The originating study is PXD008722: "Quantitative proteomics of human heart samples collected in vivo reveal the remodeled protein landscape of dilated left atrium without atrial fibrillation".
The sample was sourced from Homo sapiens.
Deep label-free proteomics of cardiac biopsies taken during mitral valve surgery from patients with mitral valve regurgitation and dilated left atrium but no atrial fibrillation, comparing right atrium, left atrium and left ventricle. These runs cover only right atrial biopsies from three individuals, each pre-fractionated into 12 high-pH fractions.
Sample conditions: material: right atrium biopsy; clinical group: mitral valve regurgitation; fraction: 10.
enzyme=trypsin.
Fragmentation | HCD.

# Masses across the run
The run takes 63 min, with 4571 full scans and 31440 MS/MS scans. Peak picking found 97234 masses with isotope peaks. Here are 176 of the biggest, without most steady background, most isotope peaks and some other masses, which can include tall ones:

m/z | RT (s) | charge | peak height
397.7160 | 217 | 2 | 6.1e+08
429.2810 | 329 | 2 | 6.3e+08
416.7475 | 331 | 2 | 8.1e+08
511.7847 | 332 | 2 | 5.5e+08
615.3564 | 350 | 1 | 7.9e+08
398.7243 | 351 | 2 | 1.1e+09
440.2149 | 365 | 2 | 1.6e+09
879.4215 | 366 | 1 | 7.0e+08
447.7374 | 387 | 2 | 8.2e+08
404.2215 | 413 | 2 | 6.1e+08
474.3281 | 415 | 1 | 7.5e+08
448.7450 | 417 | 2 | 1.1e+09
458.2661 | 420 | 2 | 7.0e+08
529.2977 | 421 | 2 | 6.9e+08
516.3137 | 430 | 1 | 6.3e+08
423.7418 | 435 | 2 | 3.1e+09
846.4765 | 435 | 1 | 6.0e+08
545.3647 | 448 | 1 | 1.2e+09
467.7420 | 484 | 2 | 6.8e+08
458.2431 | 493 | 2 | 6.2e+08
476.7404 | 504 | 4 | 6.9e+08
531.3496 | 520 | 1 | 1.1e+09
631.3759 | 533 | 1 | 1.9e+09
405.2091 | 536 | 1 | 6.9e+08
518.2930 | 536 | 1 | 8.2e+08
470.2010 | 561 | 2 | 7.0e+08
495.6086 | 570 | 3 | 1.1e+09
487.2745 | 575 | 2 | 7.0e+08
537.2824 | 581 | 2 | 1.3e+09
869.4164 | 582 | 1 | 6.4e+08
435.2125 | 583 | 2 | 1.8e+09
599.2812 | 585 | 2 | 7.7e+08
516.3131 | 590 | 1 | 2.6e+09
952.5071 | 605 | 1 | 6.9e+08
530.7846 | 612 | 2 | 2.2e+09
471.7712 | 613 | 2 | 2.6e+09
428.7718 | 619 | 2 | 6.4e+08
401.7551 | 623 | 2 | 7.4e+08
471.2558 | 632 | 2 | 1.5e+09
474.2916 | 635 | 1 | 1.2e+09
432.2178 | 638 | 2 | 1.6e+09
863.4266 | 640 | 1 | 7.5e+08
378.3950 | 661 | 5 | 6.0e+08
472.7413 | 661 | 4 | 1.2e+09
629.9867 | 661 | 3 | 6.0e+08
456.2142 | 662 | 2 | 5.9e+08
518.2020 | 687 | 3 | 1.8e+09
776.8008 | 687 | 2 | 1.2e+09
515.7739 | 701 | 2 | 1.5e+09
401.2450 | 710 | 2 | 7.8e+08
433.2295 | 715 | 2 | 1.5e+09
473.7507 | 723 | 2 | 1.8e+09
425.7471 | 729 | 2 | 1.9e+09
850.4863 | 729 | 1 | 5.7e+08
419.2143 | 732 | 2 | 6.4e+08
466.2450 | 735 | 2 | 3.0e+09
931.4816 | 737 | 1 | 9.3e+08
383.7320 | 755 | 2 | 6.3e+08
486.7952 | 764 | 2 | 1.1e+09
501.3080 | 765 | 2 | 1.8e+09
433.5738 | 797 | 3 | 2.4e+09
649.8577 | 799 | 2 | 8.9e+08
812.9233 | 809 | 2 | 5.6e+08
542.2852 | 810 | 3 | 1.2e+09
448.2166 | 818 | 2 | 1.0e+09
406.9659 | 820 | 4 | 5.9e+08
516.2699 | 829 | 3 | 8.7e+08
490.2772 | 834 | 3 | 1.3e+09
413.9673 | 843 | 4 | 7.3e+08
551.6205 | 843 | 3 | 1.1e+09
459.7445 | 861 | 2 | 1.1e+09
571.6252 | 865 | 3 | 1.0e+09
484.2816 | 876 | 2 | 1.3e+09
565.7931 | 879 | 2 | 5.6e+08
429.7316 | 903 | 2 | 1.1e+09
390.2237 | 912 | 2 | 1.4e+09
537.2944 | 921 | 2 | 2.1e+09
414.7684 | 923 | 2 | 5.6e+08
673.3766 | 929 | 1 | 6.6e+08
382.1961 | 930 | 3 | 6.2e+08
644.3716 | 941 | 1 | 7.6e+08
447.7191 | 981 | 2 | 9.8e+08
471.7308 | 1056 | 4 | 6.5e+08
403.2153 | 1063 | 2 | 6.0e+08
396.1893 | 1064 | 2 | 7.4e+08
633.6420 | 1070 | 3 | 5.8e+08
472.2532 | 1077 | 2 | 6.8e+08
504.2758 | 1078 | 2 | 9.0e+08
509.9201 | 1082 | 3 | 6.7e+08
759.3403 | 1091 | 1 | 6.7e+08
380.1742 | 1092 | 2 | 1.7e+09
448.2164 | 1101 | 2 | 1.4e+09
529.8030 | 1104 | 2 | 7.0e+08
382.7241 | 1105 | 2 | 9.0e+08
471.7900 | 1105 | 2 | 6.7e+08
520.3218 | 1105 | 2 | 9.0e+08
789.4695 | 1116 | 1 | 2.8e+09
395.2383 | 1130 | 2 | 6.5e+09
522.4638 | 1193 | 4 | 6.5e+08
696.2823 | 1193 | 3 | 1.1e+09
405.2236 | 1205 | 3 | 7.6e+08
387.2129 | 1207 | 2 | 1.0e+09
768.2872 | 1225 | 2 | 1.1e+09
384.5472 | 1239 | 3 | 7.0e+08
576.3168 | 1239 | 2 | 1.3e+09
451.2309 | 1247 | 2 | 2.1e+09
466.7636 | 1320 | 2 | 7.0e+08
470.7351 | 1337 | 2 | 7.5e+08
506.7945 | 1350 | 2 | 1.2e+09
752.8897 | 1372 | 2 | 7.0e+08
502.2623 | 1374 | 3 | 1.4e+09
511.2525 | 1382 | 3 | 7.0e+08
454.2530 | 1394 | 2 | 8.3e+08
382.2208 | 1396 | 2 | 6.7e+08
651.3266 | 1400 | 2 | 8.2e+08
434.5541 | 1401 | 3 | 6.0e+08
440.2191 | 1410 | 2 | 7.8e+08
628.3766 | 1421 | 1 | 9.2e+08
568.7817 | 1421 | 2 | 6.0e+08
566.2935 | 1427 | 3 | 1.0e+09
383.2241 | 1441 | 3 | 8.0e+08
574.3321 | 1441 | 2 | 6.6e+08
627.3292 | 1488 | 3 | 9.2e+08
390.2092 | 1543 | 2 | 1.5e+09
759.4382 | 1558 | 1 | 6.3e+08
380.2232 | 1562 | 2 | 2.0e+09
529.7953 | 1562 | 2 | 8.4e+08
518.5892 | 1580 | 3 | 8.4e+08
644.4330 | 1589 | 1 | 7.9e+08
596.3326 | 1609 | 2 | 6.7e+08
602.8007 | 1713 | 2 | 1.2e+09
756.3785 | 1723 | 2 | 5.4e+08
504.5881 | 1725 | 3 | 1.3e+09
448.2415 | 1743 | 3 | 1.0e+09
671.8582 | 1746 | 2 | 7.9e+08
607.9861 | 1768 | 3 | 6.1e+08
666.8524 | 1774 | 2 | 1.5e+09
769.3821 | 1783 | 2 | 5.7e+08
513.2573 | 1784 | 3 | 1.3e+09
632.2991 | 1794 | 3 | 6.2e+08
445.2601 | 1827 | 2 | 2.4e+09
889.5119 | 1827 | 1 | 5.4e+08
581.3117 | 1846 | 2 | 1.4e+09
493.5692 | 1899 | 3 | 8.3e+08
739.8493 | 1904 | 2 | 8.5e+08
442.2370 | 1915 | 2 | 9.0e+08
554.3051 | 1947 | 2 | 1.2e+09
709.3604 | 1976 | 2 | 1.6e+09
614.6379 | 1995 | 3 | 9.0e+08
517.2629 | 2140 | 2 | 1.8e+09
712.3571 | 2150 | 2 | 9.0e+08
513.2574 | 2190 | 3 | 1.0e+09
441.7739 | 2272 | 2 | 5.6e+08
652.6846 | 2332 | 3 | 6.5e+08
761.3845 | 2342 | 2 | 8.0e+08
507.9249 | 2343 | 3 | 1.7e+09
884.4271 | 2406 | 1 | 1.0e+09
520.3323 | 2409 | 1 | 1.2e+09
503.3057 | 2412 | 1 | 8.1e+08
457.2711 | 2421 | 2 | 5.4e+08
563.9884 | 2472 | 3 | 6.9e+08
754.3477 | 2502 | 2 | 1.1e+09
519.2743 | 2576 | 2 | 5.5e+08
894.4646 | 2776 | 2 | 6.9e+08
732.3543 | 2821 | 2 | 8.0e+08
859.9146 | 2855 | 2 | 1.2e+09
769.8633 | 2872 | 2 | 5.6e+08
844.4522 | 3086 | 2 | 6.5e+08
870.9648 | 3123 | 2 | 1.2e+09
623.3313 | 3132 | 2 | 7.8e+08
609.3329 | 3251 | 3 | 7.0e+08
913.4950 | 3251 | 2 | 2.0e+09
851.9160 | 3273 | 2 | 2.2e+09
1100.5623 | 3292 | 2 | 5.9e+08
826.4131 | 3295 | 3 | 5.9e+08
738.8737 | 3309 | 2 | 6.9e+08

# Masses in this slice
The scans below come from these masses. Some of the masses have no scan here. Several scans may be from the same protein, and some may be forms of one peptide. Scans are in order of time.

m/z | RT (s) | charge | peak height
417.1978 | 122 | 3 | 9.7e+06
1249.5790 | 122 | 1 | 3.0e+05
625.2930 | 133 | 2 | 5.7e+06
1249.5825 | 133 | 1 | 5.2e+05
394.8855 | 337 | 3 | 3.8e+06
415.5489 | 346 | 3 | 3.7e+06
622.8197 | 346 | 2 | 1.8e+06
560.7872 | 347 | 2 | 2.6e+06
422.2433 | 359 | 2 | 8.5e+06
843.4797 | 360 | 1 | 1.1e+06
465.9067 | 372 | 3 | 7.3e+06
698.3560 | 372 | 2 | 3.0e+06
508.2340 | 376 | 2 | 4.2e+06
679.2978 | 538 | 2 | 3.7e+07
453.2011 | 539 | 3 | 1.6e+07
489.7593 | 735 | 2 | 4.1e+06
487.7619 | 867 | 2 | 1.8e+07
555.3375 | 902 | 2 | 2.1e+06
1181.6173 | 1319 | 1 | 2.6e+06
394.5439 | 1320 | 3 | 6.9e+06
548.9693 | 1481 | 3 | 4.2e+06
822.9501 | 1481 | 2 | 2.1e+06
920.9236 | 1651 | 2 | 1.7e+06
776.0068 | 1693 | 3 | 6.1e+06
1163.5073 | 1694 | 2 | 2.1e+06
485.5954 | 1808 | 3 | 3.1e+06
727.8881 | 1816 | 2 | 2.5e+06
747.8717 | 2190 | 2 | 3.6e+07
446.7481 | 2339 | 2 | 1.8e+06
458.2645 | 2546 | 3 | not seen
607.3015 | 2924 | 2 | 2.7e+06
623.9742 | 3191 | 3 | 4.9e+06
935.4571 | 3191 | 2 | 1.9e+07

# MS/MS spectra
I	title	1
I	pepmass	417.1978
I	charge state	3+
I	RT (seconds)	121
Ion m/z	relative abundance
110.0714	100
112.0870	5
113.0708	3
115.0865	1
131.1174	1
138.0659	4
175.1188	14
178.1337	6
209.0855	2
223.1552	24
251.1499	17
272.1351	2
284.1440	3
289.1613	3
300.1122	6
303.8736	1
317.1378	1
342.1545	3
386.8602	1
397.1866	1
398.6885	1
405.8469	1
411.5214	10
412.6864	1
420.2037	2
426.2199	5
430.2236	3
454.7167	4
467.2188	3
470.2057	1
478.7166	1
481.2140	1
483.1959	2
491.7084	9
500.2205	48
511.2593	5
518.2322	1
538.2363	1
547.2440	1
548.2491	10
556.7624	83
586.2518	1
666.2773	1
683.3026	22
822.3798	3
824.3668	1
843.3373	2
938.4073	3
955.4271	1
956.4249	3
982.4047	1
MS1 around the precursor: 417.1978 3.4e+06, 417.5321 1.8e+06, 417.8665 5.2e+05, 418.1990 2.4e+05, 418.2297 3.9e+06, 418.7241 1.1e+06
Peak labels:
y1: 175.1188
y2: 289.1613
y3: 426.2199
y4: 586.2518
y5: 683.3026
y5^2+: 342.1545
y6^2+: 420.2037
y7^2+: 500.2205
y8^2+: 556.7624
b2: 251.1499
b4^2+: 284.1440
b6: 824.3668
b6^2+: 412.6864
b7^2+: 481.2140
b8^2+: 538.2363
y2-17: 272.1351
y5-17: 666.2773
y6-17: 822.3798
y7-17: 982.4047
y7-17^2+: 491.7084
y8-17^2+: 548.2491
a2: 223.1552
parent-17^3+: 411.5214
int. C[Carbamidomethyl]R: 317.1378
int. LC[Carbamidomethyl]R: 430.2236
imm. H: 110.0714
imm. R-17: 112.0870
Putative IDs: {"HLC[Carbamidomethyl]RPC[Carbamidomethyl]HNR": 0.99}
Source protein: LIM and senescent cell antigen-like-containing domain protein 1 (LIMS1, P48059) (or a close relative)

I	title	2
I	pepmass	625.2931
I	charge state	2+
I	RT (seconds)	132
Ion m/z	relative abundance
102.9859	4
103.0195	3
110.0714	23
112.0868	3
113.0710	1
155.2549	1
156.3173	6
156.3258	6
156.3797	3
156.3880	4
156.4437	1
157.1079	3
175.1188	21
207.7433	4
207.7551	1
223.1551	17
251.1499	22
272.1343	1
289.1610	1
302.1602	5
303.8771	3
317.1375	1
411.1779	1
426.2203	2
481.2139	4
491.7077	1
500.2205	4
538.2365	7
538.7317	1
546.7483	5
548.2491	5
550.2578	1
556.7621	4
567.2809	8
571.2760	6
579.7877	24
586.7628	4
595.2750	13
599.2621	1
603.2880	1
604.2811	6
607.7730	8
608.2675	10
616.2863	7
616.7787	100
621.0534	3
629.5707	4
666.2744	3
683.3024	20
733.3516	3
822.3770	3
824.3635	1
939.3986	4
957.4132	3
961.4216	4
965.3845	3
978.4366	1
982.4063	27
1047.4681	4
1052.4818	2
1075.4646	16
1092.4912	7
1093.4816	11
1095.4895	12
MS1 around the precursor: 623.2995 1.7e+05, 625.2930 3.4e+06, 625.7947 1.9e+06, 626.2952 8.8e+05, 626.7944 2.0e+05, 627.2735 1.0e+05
The same neutral mass as scan 1, in a different charge state and at about the same time. Shared peaks include scan 1's b7^2+, b8^2+, y1, y2, y3, y5, y7^2+ and y8^2+.
Peak labels:
y1: 175.1188
y2: 289.1610
y3: 426.2203
y5: 683.3024
y7^2+: 500.2205
y8^2+: 556.7621
b2: 251.1499
b3: 411.1779
b4: 567.2809
b6: 824.3635
b7: 961.4216
b7^2+: 481.2139
b8: 1075.4646
b8^2+: 538.2365
y1-18: 157.1079
y2-17: 272.1343
y5-17: 666.2744
y6-17: 822.3770
y7-17: 982.4063
y7-17^2+: 491.7077
y8-17: 1095.4895
y8-17^2+: 548.2491
b4-17: 550.2578
a2: 223.1551
a8: 1047.4681
parent-18^2+: 616.2863
parent-17^2+: 616.7787
int. C[Carbamidomethyl]R: 317.1375
imm. H: 110.0714
imm. R-17: 112.0868
Putative IDs: {"HLC[Carbamidomethyl]RPC[Carbamidomethyl]HNR": 0.99}
Source protein: LIM and senescent cell antigen-like-containing domain protein 1 (LIMS1, P48059) (or a close relative)

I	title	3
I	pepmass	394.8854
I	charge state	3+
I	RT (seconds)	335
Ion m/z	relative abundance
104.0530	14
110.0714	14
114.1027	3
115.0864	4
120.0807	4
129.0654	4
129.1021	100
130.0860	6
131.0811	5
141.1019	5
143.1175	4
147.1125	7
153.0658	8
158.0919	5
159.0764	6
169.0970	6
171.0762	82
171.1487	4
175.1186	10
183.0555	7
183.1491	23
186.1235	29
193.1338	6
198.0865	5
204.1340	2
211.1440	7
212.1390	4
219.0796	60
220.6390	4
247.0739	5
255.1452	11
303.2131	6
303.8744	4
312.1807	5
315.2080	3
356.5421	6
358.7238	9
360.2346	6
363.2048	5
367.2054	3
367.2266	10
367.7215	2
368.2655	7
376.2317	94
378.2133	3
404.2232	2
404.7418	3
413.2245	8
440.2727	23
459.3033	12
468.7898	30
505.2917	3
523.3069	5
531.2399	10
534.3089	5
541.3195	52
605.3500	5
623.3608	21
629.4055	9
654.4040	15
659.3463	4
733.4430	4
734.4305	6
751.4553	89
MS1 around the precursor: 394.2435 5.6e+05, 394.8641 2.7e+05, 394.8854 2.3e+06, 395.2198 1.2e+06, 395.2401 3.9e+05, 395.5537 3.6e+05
Peak labels:
y1: 147.1125
y2: 303.2131
y3: 440.2727
y3^2+: 220.6390
y4: 541.3195
y5: 654.4040
y6: 751.4553
y6^2+: 376.2317
y8^2+: 468.7898
y9^2+: 534.3089
y9^3+: 356.5421
b2: 247.0739
y1-18: 129.1021
y1-17: 130.0860
y4-18: 523.3069
y6-18: 733.4430
y6-17: 734.4305
y6-18^2+: 367.2266
y6-17^2+: 367.7215
a2: 219.0796
int. PI-28: 183.1491
int. GK: 186.1235
int. PI: 211.1440
int. PITHR: 605.3500
imm. M: 104.0530
imm. H: 110.0714
Putative IDs: {"DMGKPITHRK": 0.99}
Source protein: Netrin-1 (NTN1, O95631)

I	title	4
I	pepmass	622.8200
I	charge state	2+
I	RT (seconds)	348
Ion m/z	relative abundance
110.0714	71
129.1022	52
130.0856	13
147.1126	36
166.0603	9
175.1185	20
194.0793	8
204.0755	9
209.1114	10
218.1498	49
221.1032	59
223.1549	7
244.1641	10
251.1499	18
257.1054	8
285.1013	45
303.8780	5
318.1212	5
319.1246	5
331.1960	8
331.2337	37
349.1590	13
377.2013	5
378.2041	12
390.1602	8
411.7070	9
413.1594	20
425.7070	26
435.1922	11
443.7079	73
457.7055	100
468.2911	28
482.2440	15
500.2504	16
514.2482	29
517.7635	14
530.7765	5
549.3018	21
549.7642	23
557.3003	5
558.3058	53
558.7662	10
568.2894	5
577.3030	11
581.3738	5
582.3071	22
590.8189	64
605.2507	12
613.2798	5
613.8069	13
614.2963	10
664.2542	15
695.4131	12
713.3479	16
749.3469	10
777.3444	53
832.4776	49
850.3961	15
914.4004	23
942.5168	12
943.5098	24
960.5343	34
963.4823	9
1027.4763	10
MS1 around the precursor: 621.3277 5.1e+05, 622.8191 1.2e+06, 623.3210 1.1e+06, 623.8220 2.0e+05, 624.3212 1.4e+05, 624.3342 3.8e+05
Peak labels:
y1: 147.1126
y2: 218.1498
y3: 331.2337
y4: 468.2911
y5: 581.3738
y6: 695.4131
y7: 832.4776
y8: 960.5343
y9^2+: 549.3018
b2: 285.1013
b3: 413.1594
b5: 664.2542
b6: 777.3444
b7: 914.4004
b7^2+: 457.7055
b8: 1027.4763
b8^2+: 514.2482
b9^2+: 549.7642
y1-18: 129.1022
y1-17: 130.0856
y8-17: 943.5098
b2-64: 221.1032
b3-64: 349.1590
b6-64: 713.3479
b8-64: 963.4823
a2: 257.1054
a6: 749.3469
parent-64^2+: 590.8189
parent-18^2+: 613.8069
int. IH-28: 223.1549
int. IH: 251.1499
imm. H: 110.0714
Putative IDs: {"M[Oxidation]HQHNIHLAK": 0.99}
Source protein: Nicotinamide/nicotinic acid mononucleotide adenylyltransferase 3 (NMNAT3, Q96T66)

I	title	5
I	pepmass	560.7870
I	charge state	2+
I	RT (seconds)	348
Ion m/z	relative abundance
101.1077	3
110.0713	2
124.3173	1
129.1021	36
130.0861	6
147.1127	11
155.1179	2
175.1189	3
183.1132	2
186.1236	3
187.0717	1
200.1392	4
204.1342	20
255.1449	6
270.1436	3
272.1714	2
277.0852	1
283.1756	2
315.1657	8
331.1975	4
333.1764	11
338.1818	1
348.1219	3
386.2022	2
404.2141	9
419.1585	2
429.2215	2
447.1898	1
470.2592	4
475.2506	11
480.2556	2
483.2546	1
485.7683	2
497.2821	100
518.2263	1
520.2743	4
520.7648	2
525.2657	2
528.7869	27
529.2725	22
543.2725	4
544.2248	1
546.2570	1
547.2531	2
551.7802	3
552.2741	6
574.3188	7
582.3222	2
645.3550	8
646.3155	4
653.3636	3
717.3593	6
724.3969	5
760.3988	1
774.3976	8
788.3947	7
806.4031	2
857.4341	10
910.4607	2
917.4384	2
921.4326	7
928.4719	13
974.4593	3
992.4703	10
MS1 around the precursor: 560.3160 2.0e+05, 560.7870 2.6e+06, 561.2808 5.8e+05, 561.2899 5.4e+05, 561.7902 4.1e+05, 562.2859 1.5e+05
Peak labels:
y1: 147.1127
y2: 204.1342
y3: 333.1764
y4: 404.2141
y5: 475.2506
y6: 574.3188
y7: 645.3550
y8: 774.3976
y9: 921.4326
y10: 992.4703
b2: 200.1392
b5: 547.2531
b6: 646.3155
b7: 717.3593
b8: 788.3947
b9: 917.4384
b10: 974.4593
y1-18: 129.1021
y1-17: 130.0861
y2-18: 186.1236
y3-18: 315.1657
y4-18: 386.2022
y9-64: 857.4341
y10-64: 928.4719
b2-17: 183.1132
b3-64: 283.1756
b5-64: 483.2546
b6-64: 582.3222
b7-64: 653.3636
b8-64: 724.3969
b10-64: 910.4607
a1: 101.1077
a8: 760.3988
parent-64^2+: 528.7869
parent-18^2+: 551.7802
parent-17^2+: 552.2741
int. AM[Oxidation]E: 348.1219
int. AM[Oxidation]EA: 419.1585
int. M[Oxidation]EAV: 447.1898
Putative IDs: {"KAM[Oxidation]EAVAAQ[Deamidated]GK": 0.99}
Source protein: Phosphoglycerate mutase 2 (PGAM2, P15259) (or a close relative)

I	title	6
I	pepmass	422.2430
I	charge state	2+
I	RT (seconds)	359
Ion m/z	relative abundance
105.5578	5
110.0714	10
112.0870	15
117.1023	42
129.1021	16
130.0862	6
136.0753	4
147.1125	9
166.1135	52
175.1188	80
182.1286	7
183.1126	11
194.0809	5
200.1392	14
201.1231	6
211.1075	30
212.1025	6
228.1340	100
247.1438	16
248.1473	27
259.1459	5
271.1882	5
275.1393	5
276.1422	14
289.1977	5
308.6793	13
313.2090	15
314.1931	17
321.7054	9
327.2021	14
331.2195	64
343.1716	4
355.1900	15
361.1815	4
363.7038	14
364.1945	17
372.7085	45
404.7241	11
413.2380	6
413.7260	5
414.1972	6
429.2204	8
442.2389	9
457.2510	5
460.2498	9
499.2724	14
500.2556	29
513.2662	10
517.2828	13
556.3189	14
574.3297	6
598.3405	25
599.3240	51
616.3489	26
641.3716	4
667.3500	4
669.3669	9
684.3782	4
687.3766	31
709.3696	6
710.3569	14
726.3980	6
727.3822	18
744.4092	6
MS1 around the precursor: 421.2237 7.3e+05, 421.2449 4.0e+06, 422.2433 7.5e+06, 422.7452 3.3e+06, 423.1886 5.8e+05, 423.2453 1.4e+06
Peak labels:
y1: 175.1188
y2: 331.2195
y4: 517.2828
y4^2+: 259.1459
y5: 616.3489
y5^2+: 308.6793
y6: 744.4092
y6^2+: 372.7085
b2: 228.1340
b3: 327.2021
b5: 513.2662
b6: 669.3669
y2-18: 313.2090
y2-17: 314.1931
y3-17: 429.2204
y4-18: 499.2724
y4-17: 500.2556
y5-18: 598.3405
y5-17: 599.3240
y6-18: 726.3980
y6-17: 727.3822
y6-18^2+: 363.7038
y6-17^2+: 364.1945
b2-17: 211.1075
a2: 200.1392
a6: 641.3716
parent-18^2+: 413.2380
parent-17^2+: 413.7260
int. ADR: 343.1716
int. QVAD: 414.1972
int. VADR: 442.2389
imm. R-17: 112.0870
Putative IDs: {"VQVADRR": 0.99}
Source protein: Phosphoacetylglucosamine mutase (PGM3, O95394)

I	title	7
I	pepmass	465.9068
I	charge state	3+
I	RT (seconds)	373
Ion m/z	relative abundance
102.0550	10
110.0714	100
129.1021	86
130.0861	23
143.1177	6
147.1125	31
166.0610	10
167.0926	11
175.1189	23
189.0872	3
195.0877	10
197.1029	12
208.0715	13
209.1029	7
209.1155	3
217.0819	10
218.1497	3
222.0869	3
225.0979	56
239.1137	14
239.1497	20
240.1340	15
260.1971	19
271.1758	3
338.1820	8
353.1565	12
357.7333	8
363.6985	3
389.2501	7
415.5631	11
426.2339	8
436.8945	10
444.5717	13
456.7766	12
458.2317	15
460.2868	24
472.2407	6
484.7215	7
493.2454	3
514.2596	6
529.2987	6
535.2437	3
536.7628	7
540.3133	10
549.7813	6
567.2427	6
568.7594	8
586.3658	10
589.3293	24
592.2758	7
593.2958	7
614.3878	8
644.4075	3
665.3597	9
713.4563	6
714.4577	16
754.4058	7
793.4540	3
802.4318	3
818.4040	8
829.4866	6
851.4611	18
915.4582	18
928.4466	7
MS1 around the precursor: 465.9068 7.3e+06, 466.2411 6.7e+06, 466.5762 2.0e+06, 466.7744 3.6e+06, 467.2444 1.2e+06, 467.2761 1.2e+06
Peak labels:
y1: 147.1125
y2: 260.1971
y5: 593.2958
y7: 818.4040
y8: 915.4582
y8^2+: 458.2317
y11^3+: 436.8945
b2: 225.0979
b3: 353.1565
b6^2+: 338.1820
b10^2+: 568.7594
y1-18: 129.1021
y1-17: 130.0861
y5-64: 529.2987
y7-64: 754.4058
y8-64: 851.4611
y8-64^2+: 426.2339
a2: 197.1029
parent-64^3+: 444.5717
imm. E: 102.0550
imm. H: 110.0714
Putative IDs: {"SHQKPPQGM[Oxidation]EIK": 0.99}
Source protein: Phosphoacetylglucosamine mutase (PGM3, O95394)

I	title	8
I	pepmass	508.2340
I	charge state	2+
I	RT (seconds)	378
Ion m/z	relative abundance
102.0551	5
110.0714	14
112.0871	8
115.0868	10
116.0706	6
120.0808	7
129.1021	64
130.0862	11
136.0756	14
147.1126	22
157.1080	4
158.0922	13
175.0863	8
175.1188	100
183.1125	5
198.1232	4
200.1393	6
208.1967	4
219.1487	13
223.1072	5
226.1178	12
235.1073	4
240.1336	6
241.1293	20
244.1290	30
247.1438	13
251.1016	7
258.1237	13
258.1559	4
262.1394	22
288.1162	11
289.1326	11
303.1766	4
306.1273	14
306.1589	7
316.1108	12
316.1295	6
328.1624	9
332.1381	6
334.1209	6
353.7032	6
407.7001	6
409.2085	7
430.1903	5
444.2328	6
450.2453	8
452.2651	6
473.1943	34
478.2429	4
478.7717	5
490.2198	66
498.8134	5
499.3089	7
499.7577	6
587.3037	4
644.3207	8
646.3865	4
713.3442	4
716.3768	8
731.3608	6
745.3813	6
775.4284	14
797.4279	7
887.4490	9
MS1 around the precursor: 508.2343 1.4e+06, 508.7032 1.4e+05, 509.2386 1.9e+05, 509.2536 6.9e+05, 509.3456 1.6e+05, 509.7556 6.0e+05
Peak labels: nothing assigned
Putative IDs: not identified

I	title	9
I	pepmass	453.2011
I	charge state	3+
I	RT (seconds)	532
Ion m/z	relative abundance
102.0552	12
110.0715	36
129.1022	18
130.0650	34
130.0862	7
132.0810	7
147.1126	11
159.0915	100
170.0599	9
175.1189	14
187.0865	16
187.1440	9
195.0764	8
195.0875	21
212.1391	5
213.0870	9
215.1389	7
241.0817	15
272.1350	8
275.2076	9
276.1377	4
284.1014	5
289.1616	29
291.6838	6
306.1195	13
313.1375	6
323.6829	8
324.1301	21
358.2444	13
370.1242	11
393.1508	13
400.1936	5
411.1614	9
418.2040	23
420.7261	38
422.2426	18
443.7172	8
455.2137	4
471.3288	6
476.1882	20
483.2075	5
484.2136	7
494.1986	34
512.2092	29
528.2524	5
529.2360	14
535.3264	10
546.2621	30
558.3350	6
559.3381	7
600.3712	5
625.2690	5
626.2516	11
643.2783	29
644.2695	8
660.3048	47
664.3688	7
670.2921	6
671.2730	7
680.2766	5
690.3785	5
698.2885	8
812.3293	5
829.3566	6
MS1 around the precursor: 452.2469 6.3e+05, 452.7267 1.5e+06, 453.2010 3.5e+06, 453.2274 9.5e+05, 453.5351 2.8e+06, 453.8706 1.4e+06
Peak labels:
y1: 175.1189
y2: 289.1616
y3: 418.2040
y4: 546.2621
y5: 660.3048
b2: 195.0875
b3: 324.1301
b4: 411.1614
b5: 512.2092
b6: 698.2885
b7: 812.3293
y2-17: 272.1350
y3-18: 400.1936
y4-18: 528.2524
y4-17: 529.2360
y5-17: 643.2783
y6-17: 829.3566
b3-18: 306.1195
b4-18: 393.1508
b5-18: 494.1986
b6-18: 680.2766
a5: 484.2136
a6: 670.2921
imm. E: 102.0552
imm. H: 110.0715
imm. W: 159.0915
Putative IDs: {"HGESTWNQENR": 0.99}
Source protein: Phosphoglycerate mutase 2 (PGAM2, P15259)

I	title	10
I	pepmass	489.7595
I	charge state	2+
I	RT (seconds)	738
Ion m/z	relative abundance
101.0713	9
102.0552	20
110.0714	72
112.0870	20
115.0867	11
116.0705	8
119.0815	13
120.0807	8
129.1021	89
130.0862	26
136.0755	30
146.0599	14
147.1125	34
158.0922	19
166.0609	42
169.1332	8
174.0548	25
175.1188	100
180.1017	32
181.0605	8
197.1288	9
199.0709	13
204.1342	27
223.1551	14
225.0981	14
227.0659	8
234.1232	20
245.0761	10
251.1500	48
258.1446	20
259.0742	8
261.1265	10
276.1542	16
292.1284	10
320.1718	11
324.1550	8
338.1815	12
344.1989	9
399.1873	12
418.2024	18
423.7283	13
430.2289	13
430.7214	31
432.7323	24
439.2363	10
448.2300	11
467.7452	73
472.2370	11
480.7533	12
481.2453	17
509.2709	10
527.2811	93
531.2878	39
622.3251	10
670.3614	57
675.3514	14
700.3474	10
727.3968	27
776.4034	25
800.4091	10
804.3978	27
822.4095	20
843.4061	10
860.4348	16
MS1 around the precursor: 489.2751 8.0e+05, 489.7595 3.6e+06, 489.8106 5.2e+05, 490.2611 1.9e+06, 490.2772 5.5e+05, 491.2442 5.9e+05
Peak labels:
y1: 175.1188
y3: 418.2024
y4: 531.2878
y5^2+: 344.1989
y6^2+: 439.2363
b2: 292.1284
b3: 448.2300
b5: 675.3514
b5^2+: 338.1815
b6: 804.3978
y1-17: 158.0922
y5-17: 670.3614
y6-17: 860.4348
y6-18^2+: 430.2289
y6-17^2+: 430.7214
a6: 776.4034
parent-18^2+: 480.7533
parent-17^2+: 481.2453
imm. E: 102.0552
imm. R-17: 112.0870
Putative IDs: {"TW[Trp->Kynurenin]RLNER": 0.90}
Source protein: Phosphoglycerate mutase 2 (PGAM2, P15259) (or a close relative)

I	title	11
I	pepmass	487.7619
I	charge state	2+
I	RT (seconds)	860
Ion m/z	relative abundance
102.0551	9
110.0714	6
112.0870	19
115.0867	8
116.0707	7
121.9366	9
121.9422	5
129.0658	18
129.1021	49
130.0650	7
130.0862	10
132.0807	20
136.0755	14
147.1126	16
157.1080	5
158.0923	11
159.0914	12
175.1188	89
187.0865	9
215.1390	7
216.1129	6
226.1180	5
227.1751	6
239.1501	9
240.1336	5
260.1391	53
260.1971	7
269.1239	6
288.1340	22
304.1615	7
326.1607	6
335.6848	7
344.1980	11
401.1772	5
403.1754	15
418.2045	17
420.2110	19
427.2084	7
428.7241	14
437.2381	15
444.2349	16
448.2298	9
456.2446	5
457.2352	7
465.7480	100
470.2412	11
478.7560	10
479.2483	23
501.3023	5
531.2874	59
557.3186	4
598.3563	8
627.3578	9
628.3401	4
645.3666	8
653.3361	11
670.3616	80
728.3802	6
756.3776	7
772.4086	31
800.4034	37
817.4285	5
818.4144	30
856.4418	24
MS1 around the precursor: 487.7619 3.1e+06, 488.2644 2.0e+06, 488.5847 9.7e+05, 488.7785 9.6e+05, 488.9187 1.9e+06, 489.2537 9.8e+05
Relative to scan 10, the neutral mass is about 4.00 Da lighter. The peaks in common include scan 10's y1, y3, y4 and y5^2+. Moved by the same mass, divided by the ion's charge: that scan's b2 to 288.1340, b3 to 444.2349, b6 to 800.4034, y6^2+ to 437.2381.
Peak labels:
y1: 175.1188
y2: 304.1615
y3: 418.2045
y4: 531.2874
y5^2+: 344.1980
y6^2+: 437.2381
b2: 288.1340
b3: 444.2349
b4: 557.3186
b6: 800.4034
y1-18: 157.1080
y1-17: 158.0923
y3-17: 401.1772
y5-17: 670.3616
y5-17^2+: 335.6848
y6-17: 856.4418
y6-17^2+: 428.7241
b3-17: 427.2084
a2: 260.1391
a6: 772.4086
parent-18^2+: 478.7560
parent-17^2+: 479.2483
imm. E: 102.0551
imm. R-17: 112.0870
imm. W: 159.0914
Putative IDs: {"TWRLNER": 0.99}
Source protein: Phosphoglycerate mutase 2 (PGAM2, P15259) (or a close relative)

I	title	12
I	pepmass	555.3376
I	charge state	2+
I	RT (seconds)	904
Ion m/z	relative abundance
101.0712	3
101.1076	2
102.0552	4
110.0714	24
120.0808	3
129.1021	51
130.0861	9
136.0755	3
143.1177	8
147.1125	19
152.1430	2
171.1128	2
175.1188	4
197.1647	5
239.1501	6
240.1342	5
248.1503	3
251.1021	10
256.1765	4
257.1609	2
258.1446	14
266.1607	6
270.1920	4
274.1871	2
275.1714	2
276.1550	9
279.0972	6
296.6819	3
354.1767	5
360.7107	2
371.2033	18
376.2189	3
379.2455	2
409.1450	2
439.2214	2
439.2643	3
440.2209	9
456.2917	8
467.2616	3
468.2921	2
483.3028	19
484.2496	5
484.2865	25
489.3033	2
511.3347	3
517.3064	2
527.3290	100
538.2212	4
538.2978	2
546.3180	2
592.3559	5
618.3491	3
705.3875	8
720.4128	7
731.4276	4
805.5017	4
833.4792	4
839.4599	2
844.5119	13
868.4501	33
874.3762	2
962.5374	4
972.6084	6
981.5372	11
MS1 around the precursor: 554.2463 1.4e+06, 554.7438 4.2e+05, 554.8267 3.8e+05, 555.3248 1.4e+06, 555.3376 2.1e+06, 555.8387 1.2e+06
Peak labels:
y1: 147.1125
y2: 275.1714
y3: 376.2189
y4: 489.3033
y5: 618.3491
y6: 731.4276
y7: 844.5119
y8: 972.6084
b2: 266.1607
b3: 379.2455
y1-18: 129.1021
y1-17: 130.0861
y2-18: 257.1609
y2-17: 258.1446
b2-18: 248.1503
imm. Q: 101.0712
imm. K: 101.1076
imm. E: 102.0552
imm. H: 110.0714
Putative IDs: {"HKLLELTQK": 0.99}
Source protein: Transport and Golgi organization protein 1 homolog (MIA3, Q5JRA6)

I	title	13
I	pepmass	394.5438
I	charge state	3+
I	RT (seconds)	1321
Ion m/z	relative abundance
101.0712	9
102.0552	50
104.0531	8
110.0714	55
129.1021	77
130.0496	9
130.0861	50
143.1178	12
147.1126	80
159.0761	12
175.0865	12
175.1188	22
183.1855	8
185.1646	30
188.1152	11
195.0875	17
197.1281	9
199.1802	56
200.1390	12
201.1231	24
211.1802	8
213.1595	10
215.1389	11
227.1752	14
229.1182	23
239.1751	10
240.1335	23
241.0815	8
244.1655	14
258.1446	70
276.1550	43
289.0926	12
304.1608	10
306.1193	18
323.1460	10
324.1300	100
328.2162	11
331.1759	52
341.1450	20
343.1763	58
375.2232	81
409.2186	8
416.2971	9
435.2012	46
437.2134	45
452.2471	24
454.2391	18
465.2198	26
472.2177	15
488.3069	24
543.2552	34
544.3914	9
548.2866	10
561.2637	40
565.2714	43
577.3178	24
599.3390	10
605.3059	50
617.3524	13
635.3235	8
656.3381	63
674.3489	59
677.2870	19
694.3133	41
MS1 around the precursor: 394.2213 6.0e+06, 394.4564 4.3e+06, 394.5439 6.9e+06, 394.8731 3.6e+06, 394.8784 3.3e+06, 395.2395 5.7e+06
Peak labels:
y1: 147.1126
y2: 276.1550
y3: 375.2232
y3^2+: 188.1152
y4: 488.3069
y5: 617.3524
b3: 324.1300
b4: 437.2134
b5: 565.2714
b6: 694.3133
y1-18: 129.1021
y1-17: 130.0861
y2-18: 258.1446
y5-18: 599.3390
b3-18: 306.1193
b6-17: 677.2870
a2: 159.0761
a4: 409.2186
imm. Q: 101.0712
imm. E: 102.0552
imm. H: 110.0714
Putative IDs: {"DAHIQEIVEK": 0.99}
Source protein: Nicotinamide/nicotinic acid mononucleotide adenylyltransferase 3 (NMNAT3, Q96T66)

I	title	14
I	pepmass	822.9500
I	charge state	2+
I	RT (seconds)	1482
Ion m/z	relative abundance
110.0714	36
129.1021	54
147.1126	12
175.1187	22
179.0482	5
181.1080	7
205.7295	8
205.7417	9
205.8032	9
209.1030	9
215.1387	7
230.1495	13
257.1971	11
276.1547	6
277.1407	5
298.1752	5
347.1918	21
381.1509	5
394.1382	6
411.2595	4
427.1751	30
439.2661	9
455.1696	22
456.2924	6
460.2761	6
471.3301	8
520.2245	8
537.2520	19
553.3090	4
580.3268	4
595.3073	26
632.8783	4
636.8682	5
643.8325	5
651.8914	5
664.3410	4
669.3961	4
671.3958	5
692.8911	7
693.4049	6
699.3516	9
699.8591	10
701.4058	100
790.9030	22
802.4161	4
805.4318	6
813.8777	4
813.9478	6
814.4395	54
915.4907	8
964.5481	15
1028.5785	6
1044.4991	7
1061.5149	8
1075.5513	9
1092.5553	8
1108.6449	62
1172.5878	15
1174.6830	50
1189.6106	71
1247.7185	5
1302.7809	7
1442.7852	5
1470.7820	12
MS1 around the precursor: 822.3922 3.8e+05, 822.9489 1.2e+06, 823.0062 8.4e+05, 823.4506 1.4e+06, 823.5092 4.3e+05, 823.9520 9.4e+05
Peak labels:
y1: 175.1187
y4: 456.2924
y11: 1108.6449
y12^2+: 632.8783
y13^2+: 701.4058
b3: 381.1509
b4: 537.2520
b11: 1189.6106
b11^2+: 595.3073
b12^2+: 643.8325
b14: 1470.7820
y4-17: 439.2661
y5-17: 553.3090
y12-17: 1247.7185
y13-17^2+: 692.8911
b4-17: 520.2245
b11-17: 1172.5878
a14: 1442.7852
parent-18^2+: 813.9478
parent-17^2+: 814.4395
imm. H: 110.0714
Putative IDs: {"NEHRPASALVNPLAR": 0.99}
Source protein: Protein transport protein Sec16A (SEC16A, O15027)

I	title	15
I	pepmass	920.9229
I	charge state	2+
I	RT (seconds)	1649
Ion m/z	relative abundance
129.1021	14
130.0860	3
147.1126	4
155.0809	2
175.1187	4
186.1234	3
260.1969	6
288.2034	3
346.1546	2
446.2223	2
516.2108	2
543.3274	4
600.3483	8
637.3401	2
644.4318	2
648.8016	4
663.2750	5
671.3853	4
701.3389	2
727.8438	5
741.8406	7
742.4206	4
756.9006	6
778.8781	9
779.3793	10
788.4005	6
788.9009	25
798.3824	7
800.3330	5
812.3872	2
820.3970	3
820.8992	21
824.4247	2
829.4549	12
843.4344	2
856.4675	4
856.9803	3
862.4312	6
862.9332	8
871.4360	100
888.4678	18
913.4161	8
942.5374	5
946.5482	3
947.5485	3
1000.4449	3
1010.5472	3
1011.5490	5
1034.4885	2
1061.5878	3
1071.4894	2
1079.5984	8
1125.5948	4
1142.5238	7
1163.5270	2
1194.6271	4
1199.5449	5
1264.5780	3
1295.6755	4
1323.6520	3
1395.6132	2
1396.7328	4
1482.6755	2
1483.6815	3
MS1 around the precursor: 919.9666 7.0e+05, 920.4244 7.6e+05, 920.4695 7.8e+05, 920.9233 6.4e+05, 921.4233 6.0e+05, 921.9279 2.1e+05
Peak labels:
y1: 175.1187
y8: 1034.4885
y9: 1163.5270
y10: 1264.5780
y11: 1395.6132
b4: 446.2223
Putative IDs: {"TDKTMTELEIDM[Oxidation]NQR": 0.90}
Source protein: Ubiquitin carboxyl-terminal hydrolase 5 (USP5, P45974)

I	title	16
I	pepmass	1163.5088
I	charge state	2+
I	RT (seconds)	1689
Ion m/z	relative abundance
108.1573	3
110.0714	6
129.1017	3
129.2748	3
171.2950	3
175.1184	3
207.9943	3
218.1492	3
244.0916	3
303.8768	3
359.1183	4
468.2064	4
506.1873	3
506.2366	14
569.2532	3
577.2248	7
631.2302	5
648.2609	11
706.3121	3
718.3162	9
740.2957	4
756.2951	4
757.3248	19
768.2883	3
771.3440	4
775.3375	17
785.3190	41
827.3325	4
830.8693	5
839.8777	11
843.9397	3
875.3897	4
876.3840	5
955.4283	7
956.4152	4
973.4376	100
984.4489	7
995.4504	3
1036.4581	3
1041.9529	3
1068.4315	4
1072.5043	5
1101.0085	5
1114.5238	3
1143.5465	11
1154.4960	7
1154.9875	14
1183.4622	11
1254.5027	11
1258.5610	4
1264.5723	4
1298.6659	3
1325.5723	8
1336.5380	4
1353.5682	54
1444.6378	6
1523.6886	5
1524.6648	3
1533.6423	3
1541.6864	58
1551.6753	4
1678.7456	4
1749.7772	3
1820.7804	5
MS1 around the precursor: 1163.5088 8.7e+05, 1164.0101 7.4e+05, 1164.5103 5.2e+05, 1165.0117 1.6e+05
Peak labels:
y2: 218.1492
y4: 506.2366
y6: 718.3162
y7: 775.3375
y8: 876.3840
y9: 973.4376
y10: 1072.5043
y11: 1143.5465
y12: 1258.5610
y14: 1444.6378
y15: 1541.6864
y15^2+: 771.3440
y16: 1678.7456
y16^2+: 839.8777
y17: 1749.7772
y17^2+: 875.3897
y19^2+: 984.4489
y20^2+: 1041.9529
b2: 244.0916
b3: 359.1183
b4: 506.1873
b5: 577.2248
b6: 648.2609
b7: 785.3190
b10: 1068.4315
b11: 1183.4622
b12: 1254.5027
b13: 1353.5682
b15: 1551.6753
b18: 1820.7804
y1-18: 129.1017
y7-18: 757.3248
y9-18: 955.4283
y9-17: 956.4152
y15-18: 1523.6886
y15-17: 1524.6648
y16-18^2+: 830.8693
b6-17: 631.2302
b7-17: 768.2883
b13-17: 1336.5380
b15-18: 1533.6423
a13: 1325.5723
parent-18^2+: 1154.4960
parent-17^2+: 1154.9875
int. PTGPD: 468.2064
int. PGEDAV: 569.2532
imm. H: 110.0714
Putative IDs: {"NEDFAAHPGEDAVPTGPDC[Carbamidomethyl]QAK": 0.99}
Source protein: A-kinase anchor protein 12 (AKAP12, Q02952)

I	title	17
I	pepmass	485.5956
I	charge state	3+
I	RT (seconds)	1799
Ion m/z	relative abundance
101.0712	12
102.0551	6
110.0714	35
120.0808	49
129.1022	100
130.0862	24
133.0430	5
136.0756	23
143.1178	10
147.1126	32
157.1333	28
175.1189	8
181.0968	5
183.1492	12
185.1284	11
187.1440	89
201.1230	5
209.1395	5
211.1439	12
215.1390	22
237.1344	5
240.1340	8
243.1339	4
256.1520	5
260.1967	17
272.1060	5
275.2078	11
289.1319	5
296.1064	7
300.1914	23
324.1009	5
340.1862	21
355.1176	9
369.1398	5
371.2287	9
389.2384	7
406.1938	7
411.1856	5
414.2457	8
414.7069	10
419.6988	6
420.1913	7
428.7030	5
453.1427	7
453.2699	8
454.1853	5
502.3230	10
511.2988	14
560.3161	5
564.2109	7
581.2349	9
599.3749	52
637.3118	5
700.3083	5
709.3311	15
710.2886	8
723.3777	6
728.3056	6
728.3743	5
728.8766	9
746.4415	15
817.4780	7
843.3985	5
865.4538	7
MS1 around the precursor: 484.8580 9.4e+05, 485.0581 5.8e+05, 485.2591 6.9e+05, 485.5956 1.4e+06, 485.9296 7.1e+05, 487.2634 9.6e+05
Peak labels:
y1: 147.1126
y2: 260.1967
y3: 389.2384
y4: 502.3230
y5: 599.3749
y5^2+: 300.1914
y6: 746.4415
b2: 289.1319
b4: 581.2349
b5: 709.3311
b6^2+: 428.7030
y1-18: 129.1022
y1-17: 130.0862
y3-18: 371.2287
b2-17: 272.1060
b4-17: 564.2109
b6-18^2+: 419.6988
b6-17^2+: 420.1913
int. PLE: 340.1862
int. C[Carbamidomethyl]YE: 453.1427
int. PLEL: 453.2699
imm. E: 102.0551
imm. F: 120.0808
imm. C(cam): 133.0430
imm. Y: 136.0756
Putative IDs: {"KC[Carbamidomethyl]YEKFPLELK": 0.99}
Source protein: LIM and senescent cell antigen-like-containing domain protein 1 (LIMS1, P48059)

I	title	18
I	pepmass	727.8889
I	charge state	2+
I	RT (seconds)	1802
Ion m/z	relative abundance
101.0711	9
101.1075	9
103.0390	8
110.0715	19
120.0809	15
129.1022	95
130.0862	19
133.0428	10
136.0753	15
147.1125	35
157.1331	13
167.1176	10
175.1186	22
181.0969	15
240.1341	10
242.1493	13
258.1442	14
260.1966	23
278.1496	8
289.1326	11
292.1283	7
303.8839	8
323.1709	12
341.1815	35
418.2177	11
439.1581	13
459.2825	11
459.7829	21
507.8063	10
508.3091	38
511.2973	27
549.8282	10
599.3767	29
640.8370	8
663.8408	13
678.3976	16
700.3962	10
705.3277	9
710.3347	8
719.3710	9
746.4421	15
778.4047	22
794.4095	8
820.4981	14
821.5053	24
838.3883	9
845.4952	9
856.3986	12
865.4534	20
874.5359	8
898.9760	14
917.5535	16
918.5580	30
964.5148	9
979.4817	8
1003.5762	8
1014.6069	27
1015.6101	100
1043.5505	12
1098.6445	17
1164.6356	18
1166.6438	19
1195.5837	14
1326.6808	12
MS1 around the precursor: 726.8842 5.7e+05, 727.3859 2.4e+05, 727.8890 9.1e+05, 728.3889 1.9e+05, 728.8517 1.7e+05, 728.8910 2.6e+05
The same neutral mass as scan 17, in a different charge state and at about the same time. The peaks in common include scan 17's b2, y1, y2, y5 and y6.
Peak labels:
y1: 147.1125
y2: 260.1966
y5: 599.3767
y6: 746.4421
y7: 874.5359
y8: 1003.5762
y9: 1166.6438
y10: 1326.6808
y10^2+: 663.8408
b2: 289.1326
b6: 856.3986
b9: 1195.5837
y1-18: 129.1022
y1-17: 130.0862
b6-18: 838.3883
a1: 101.1075
parent-17^2+: 719.3710
imm. F: 120.0809
imm. C(cam): 133.0428
imm. Y: 136.0753
Putative IDs: {"KC[Carbamidomethyl]YEKFPLELK": 0.99}
Source protein: LIM and senescent cell antigen-like-containing domain protein 1 (LIMS1, P48059)

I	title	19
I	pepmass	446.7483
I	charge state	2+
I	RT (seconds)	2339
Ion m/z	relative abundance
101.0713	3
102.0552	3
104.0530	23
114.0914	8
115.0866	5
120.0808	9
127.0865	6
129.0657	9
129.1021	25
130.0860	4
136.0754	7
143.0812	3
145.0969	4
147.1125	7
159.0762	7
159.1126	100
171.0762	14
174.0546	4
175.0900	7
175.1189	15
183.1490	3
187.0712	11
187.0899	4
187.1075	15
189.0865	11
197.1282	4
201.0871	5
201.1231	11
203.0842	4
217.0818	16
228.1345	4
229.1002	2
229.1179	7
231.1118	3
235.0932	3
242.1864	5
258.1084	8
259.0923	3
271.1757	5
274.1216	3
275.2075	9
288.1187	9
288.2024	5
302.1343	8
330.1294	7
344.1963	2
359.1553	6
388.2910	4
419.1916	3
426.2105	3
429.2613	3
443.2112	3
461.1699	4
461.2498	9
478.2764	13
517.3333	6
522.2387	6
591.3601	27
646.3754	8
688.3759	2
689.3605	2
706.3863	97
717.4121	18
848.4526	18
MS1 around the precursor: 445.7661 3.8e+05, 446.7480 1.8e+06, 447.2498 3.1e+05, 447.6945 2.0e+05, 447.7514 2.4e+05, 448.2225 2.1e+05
Peak labels:
y1: 175.1189
y2: 288.2024
y3: 478.2764
y4: 591.3601
y5: 706.3863
b2: 187.1075
b3: 302.1343
y2-17: 271.1757
y3-17: 461.2498
y5-18: 688.3759
y5-17: 689.3605
a2: 159.1126
int. DI-28: 201.1231
int. DI: 229.1179
int. DIW[Trp->Kynurenin]: 419.1916
Putative IDs: {"SVDIW[Trp->Kynurenin]LR": 0.90}
Source protein: Poliovirus receptor (PVR, P15151)

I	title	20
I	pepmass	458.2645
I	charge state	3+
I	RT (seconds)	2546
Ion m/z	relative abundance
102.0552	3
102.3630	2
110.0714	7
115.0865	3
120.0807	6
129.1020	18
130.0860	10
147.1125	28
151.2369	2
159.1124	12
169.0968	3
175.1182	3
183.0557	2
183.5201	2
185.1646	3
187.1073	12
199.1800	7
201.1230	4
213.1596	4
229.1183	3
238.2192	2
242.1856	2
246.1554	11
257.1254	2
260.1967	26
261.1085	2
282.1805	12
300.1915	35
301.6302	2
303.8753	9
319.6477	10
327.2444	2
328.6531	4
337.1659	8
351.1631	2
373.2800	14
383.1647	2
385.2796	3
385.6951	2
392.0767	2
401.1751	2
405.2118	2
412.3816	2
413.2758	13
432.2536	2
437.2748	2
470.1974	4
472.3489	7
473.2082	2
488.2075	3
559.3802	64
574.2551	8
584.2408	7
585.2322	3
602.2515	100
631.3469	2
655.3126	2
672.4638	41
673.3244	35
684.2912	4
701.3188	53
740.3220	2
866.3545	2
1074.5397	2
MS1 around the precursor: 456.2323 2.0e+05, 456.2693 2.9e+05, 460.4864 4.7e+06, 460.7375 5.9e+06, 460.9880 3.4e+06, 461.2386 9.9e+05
Peak labels:
y1: 147.1125
y2: 260.1967
y3: 373.2800
y4: 472.3489
y5: 559.3802
y6: 672.4638
b3: 401.1751
b4: 488.2075
b5: 602.2515
b5^2+: 301.6302
b6: 701.3188
b6^2+: 351.1631
y1-18: 129.1020
y1-17: 130.0860
y2-18: 242.1856
b3-18: 383.1647
b4-18: 470.1974
b5-18: 584.2408
b6-17: 684.2912
a1: 102.0552
a5: 574.2551
a6: 673.3244
int. SV-28: 159.1124
int. SV-18: 169.0968
int. VL-28: 185.1646
int. SV: 187.1073
int. LS: 201.1230
int. VL: 213.1596
int. VLS-18: 282.1805
int. VLS: 300.1915
int. LSVI: 413.2758
int. RDSN: 473.2082
Putative IDs: {"ERDSNVLSVIIK": 0.99}
Source protein: Translation initiation factor IF-2, mitochondrial (MTIF2, P46199)

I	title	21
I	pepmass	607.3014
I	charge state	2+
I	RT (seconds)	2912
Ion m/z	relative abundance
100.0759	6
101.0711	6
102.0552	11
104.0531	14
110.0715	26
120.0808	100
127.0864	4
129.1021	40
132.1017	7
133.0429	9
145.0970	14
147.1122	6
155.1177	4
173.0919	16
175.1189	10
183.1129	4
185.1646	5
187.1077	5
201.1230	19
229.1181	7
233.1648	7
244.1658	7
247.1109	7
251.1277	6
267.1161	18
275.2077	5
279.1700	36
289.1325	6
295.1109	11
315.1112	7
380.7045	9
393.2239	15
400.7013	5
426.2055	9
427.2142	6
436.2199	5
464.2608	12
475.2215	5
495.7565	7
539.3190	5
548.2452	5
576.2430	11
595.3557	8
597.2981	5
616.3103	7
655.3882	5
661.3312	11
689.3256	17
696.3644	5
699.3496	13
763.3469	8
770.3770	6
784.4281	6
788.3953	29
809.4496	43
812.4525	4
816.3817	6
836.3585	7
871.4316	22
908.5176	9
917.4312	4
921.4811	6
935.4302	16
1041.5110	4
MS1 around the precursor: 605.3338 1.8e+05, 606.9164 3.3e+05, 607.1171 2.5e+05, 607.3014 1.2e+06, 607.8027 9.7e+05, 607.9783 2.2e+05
Peak labels:
y1: 132.1017
y2: 279.1700
y3: 426.2055
y8: 1041.5110
b2: 173.0919
b5: 576.2430
b6: 689.3256
b7: 788.3953
b8: 935.4302
b3-18: 315.1112
b8-64: 871.4316
a2: 145.0970
a5: 548.2452
a6: 661.3312
int. DLVM[Oxidation]: 475.2215
imm. M: 104.0531
imm. F: 120.0808
imm. C(cam): 133.0429
Putative IDs: {"ATC[Carbamidomethyl]KDLVM[Oxidation]FI": 0.99}
Source protein: Adenylate kinase 2, mitochondrial (AK2, P54819)

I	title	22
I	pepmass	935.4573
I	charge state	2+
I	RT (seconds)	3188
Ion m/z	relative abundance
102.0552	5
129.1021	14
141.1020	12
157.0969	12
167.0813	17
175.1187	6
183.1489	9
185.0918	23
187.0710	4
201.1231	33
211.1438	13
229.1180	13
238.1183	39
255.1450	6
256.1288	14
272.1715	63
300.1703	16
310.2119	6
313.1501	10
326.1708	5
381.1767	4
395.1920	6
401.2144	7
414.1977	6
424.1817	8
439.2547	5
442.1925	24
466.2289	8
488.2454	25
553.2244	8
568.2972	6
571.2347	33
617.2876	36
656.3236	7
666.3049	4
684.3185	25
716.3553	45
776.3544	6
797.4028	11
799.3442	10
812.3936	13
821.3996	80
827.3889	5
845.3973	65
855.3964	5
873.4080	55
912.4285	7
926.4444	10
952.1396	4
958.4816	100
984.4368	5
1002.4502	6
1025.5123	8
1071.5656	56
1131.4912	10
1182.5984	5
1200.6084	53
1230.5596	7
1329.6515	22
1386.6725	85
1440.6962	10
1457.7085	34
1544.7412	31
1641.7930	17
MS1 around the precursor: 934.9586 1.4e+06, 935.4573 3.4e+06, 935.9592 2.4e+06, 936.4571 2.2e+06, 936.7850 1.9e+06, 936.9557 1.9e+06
Peak labels:
y1: 175.1187
y2: 272.1715
y3: 401.2144
y4: 488.2454
y5: 617.2876
y6: 716.3553
y7: 845.3973
y8: 958.4816
y9: 1071.5656
y10: 1200.6084
y11: 1329.6515
y12: 1386.6725
y13: 1457.7085
y14: 1544.7412
y15: 1641.7930
y15^2+: 821.3996
b2: 229.1180
b3: 326.1708
b8: 799.3442
b9: 912.4285
b10: 1025.5123
y2-17: 255.1450
y7-18: 827.3889
y10-18: 1182.5984
y11-18^2+: 656.3236
y15-18^2+: 812.3936
b4-18: 395.1920
b5-18: 466.2289
a2: 201.1231
parent-18^2+: 926.4444
int. PS-28: 157.0969
int. PS-18: 167.0813
int. LP-28: 183.1489
int. PS: 185.0918
int. GE: 187.0710
int. LP: 211.1438
int. PSA-18: 238.1183
int. PSA: 256.1288
int. PSAG: 313.1501
int. PSAGE: 442.1925
int. PSAGEE: 571.2347
imm. E: 102.0552
Putative IDs: {"DLPSAGEEILEVESEPR": 0.99}
Source protein: Translation initiation factor IF-2, mitochondrial (MTIF2, P46199)

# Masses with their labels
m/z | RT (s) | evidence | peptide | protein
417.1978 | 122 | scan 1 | HLC[Carbamidomethyl]RPC[Carbamidomethyl]HNR | LIMS1 (or a close relative)
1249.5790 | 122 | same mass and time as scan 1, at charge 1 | HLC[Carbamidomethyl]RPC[Carbamidomethyl]HNR | LIMS1 (or a close relative)
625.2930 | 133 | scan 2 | HLC[Carbamidomethyl]RPC[Carbamidomethyl]HNR | LIMS1 (or a close relative)
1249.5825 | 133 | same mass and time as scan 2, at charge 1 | HLC[Carbamidomethyl]RPC[Carbamidomethyl]HNR | LIMS1 (or a close relative)
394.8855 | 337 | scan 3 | DMGKPITHRK | NTN1
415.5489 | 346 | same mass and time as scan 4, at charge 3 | M[Oxidation]HQHNIHLAK | NMNAT3
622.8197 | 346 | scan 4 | M[Oxidation]HQHNIHLAK | NMNAT3
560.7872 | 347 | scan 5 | KAM[Oxidation]EAVAAQ[Deamidated]GK | PGAM2 (or a close relative)
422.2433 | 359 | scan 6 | VQVADRR | PGM3
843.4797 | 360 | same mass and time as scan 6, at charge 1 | VQVADRR | PGM3
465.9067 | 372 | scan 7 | SHQKPPQGM[Oxidation]EIK | PGM3
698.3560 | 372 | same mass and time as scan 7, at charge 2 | SHQKPPQGM[Oxidation]EIK | PGM3
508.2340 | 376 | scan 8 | no label | -
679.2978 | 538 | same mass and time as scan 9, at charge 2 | HGESTWNQENR | PGAM2
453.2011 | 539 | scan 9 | HGESTWNQENR | PGAM2
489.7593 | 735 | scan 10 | TW[Trp->Kynurenin]RLNER | PGAM2 (or a close relative)
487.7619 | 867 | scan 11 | TWRLNER | PGAM2 (or a close relative)
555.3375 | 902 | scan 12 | HKLLELTQK | MIA3
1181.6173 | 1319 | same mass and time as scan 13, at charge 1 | DAHIQEIVEK | NMNAT3
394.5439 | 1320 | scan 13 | DAHIQEIVEK | NMNAT3
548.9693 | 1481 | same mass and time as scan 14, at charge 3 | NEHRPASALVNPLAR | SEC16A
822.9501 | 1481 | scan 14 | NEHRPASALVNPLAR | SEC16A
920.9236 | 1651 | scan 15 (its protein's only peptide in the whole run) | TDKTMTELEIDM[Oxidation]NQR | USP5 (rests on one peptide)
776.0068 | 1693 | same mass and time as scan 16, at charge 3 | NEDFAAHPGEDAVPTGPDC[Carbamidomethyl]QAK | AKAP12
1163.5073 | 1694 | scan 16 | NEDFAAHPGEDAVPTGPDC[Carbamidomethyl]QAK | AKAP12
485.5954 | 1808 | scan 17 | KC[Carbamidomethyl]YEKFPLELK | LIMS1
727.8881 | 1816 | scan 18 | KC[Carbamidomethyl]YEKFPLELK | LIMS1
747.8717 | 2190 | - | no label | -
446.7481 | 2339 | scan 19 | SVDIW[Trp->Kynurenin]LR | PVR
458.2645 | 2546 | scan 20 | ERDSNVLSVIIK | MTIF2
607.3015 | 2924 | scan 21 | ATC[Carbamidomethyl]KDLVM[Oxidation]FI | AK2
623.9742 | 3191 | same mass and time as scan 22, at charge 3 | DLPSAGEEILEVESEPR | MTIF2
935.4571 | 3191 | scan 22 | DLPSAGEEILEVESEPR | MTIF2

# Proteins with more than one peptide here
- Scans 1, 2, 17 and 18: 2 peptides of LIM and senescent cell antigen-like-containing domain protein 1 (LIMS1, P48059). These scans cover residues 116-124 and 302-312 of its 325 residues. 1 of the peptides could also come from a close relative.
- Scans 4 and 13: 2 peptides of Nicotinamide/nicotinic acid mononucleotide adenylyltransferase 3 (NMNAT3, Q96T66). These scans cover residues 150-159 and 184-193 of its 252 residues.
- Scans 5, 9, 10 and 11: 3 peptides of Phosphoglycerate mutase 2 (PGAM2, P15259). These scans cover residues 11-21, 84-90 and 241-251 of its 253 residues. 2 of the peptides could also come from a close relative.
- Scans 6 and 7: 2 peptides of Phosphoacetylglucosamine mutase (PGM3, O95394). These scans cover residues 256-267 and 454-460 of its 542 residues.
- Scans 20 and 22: 2 peptides of Translation initiation factor IF-2, mitochondrial (MTIF2, P46199). These scans cover residues 423-439 and 510-521 of its 727 residues.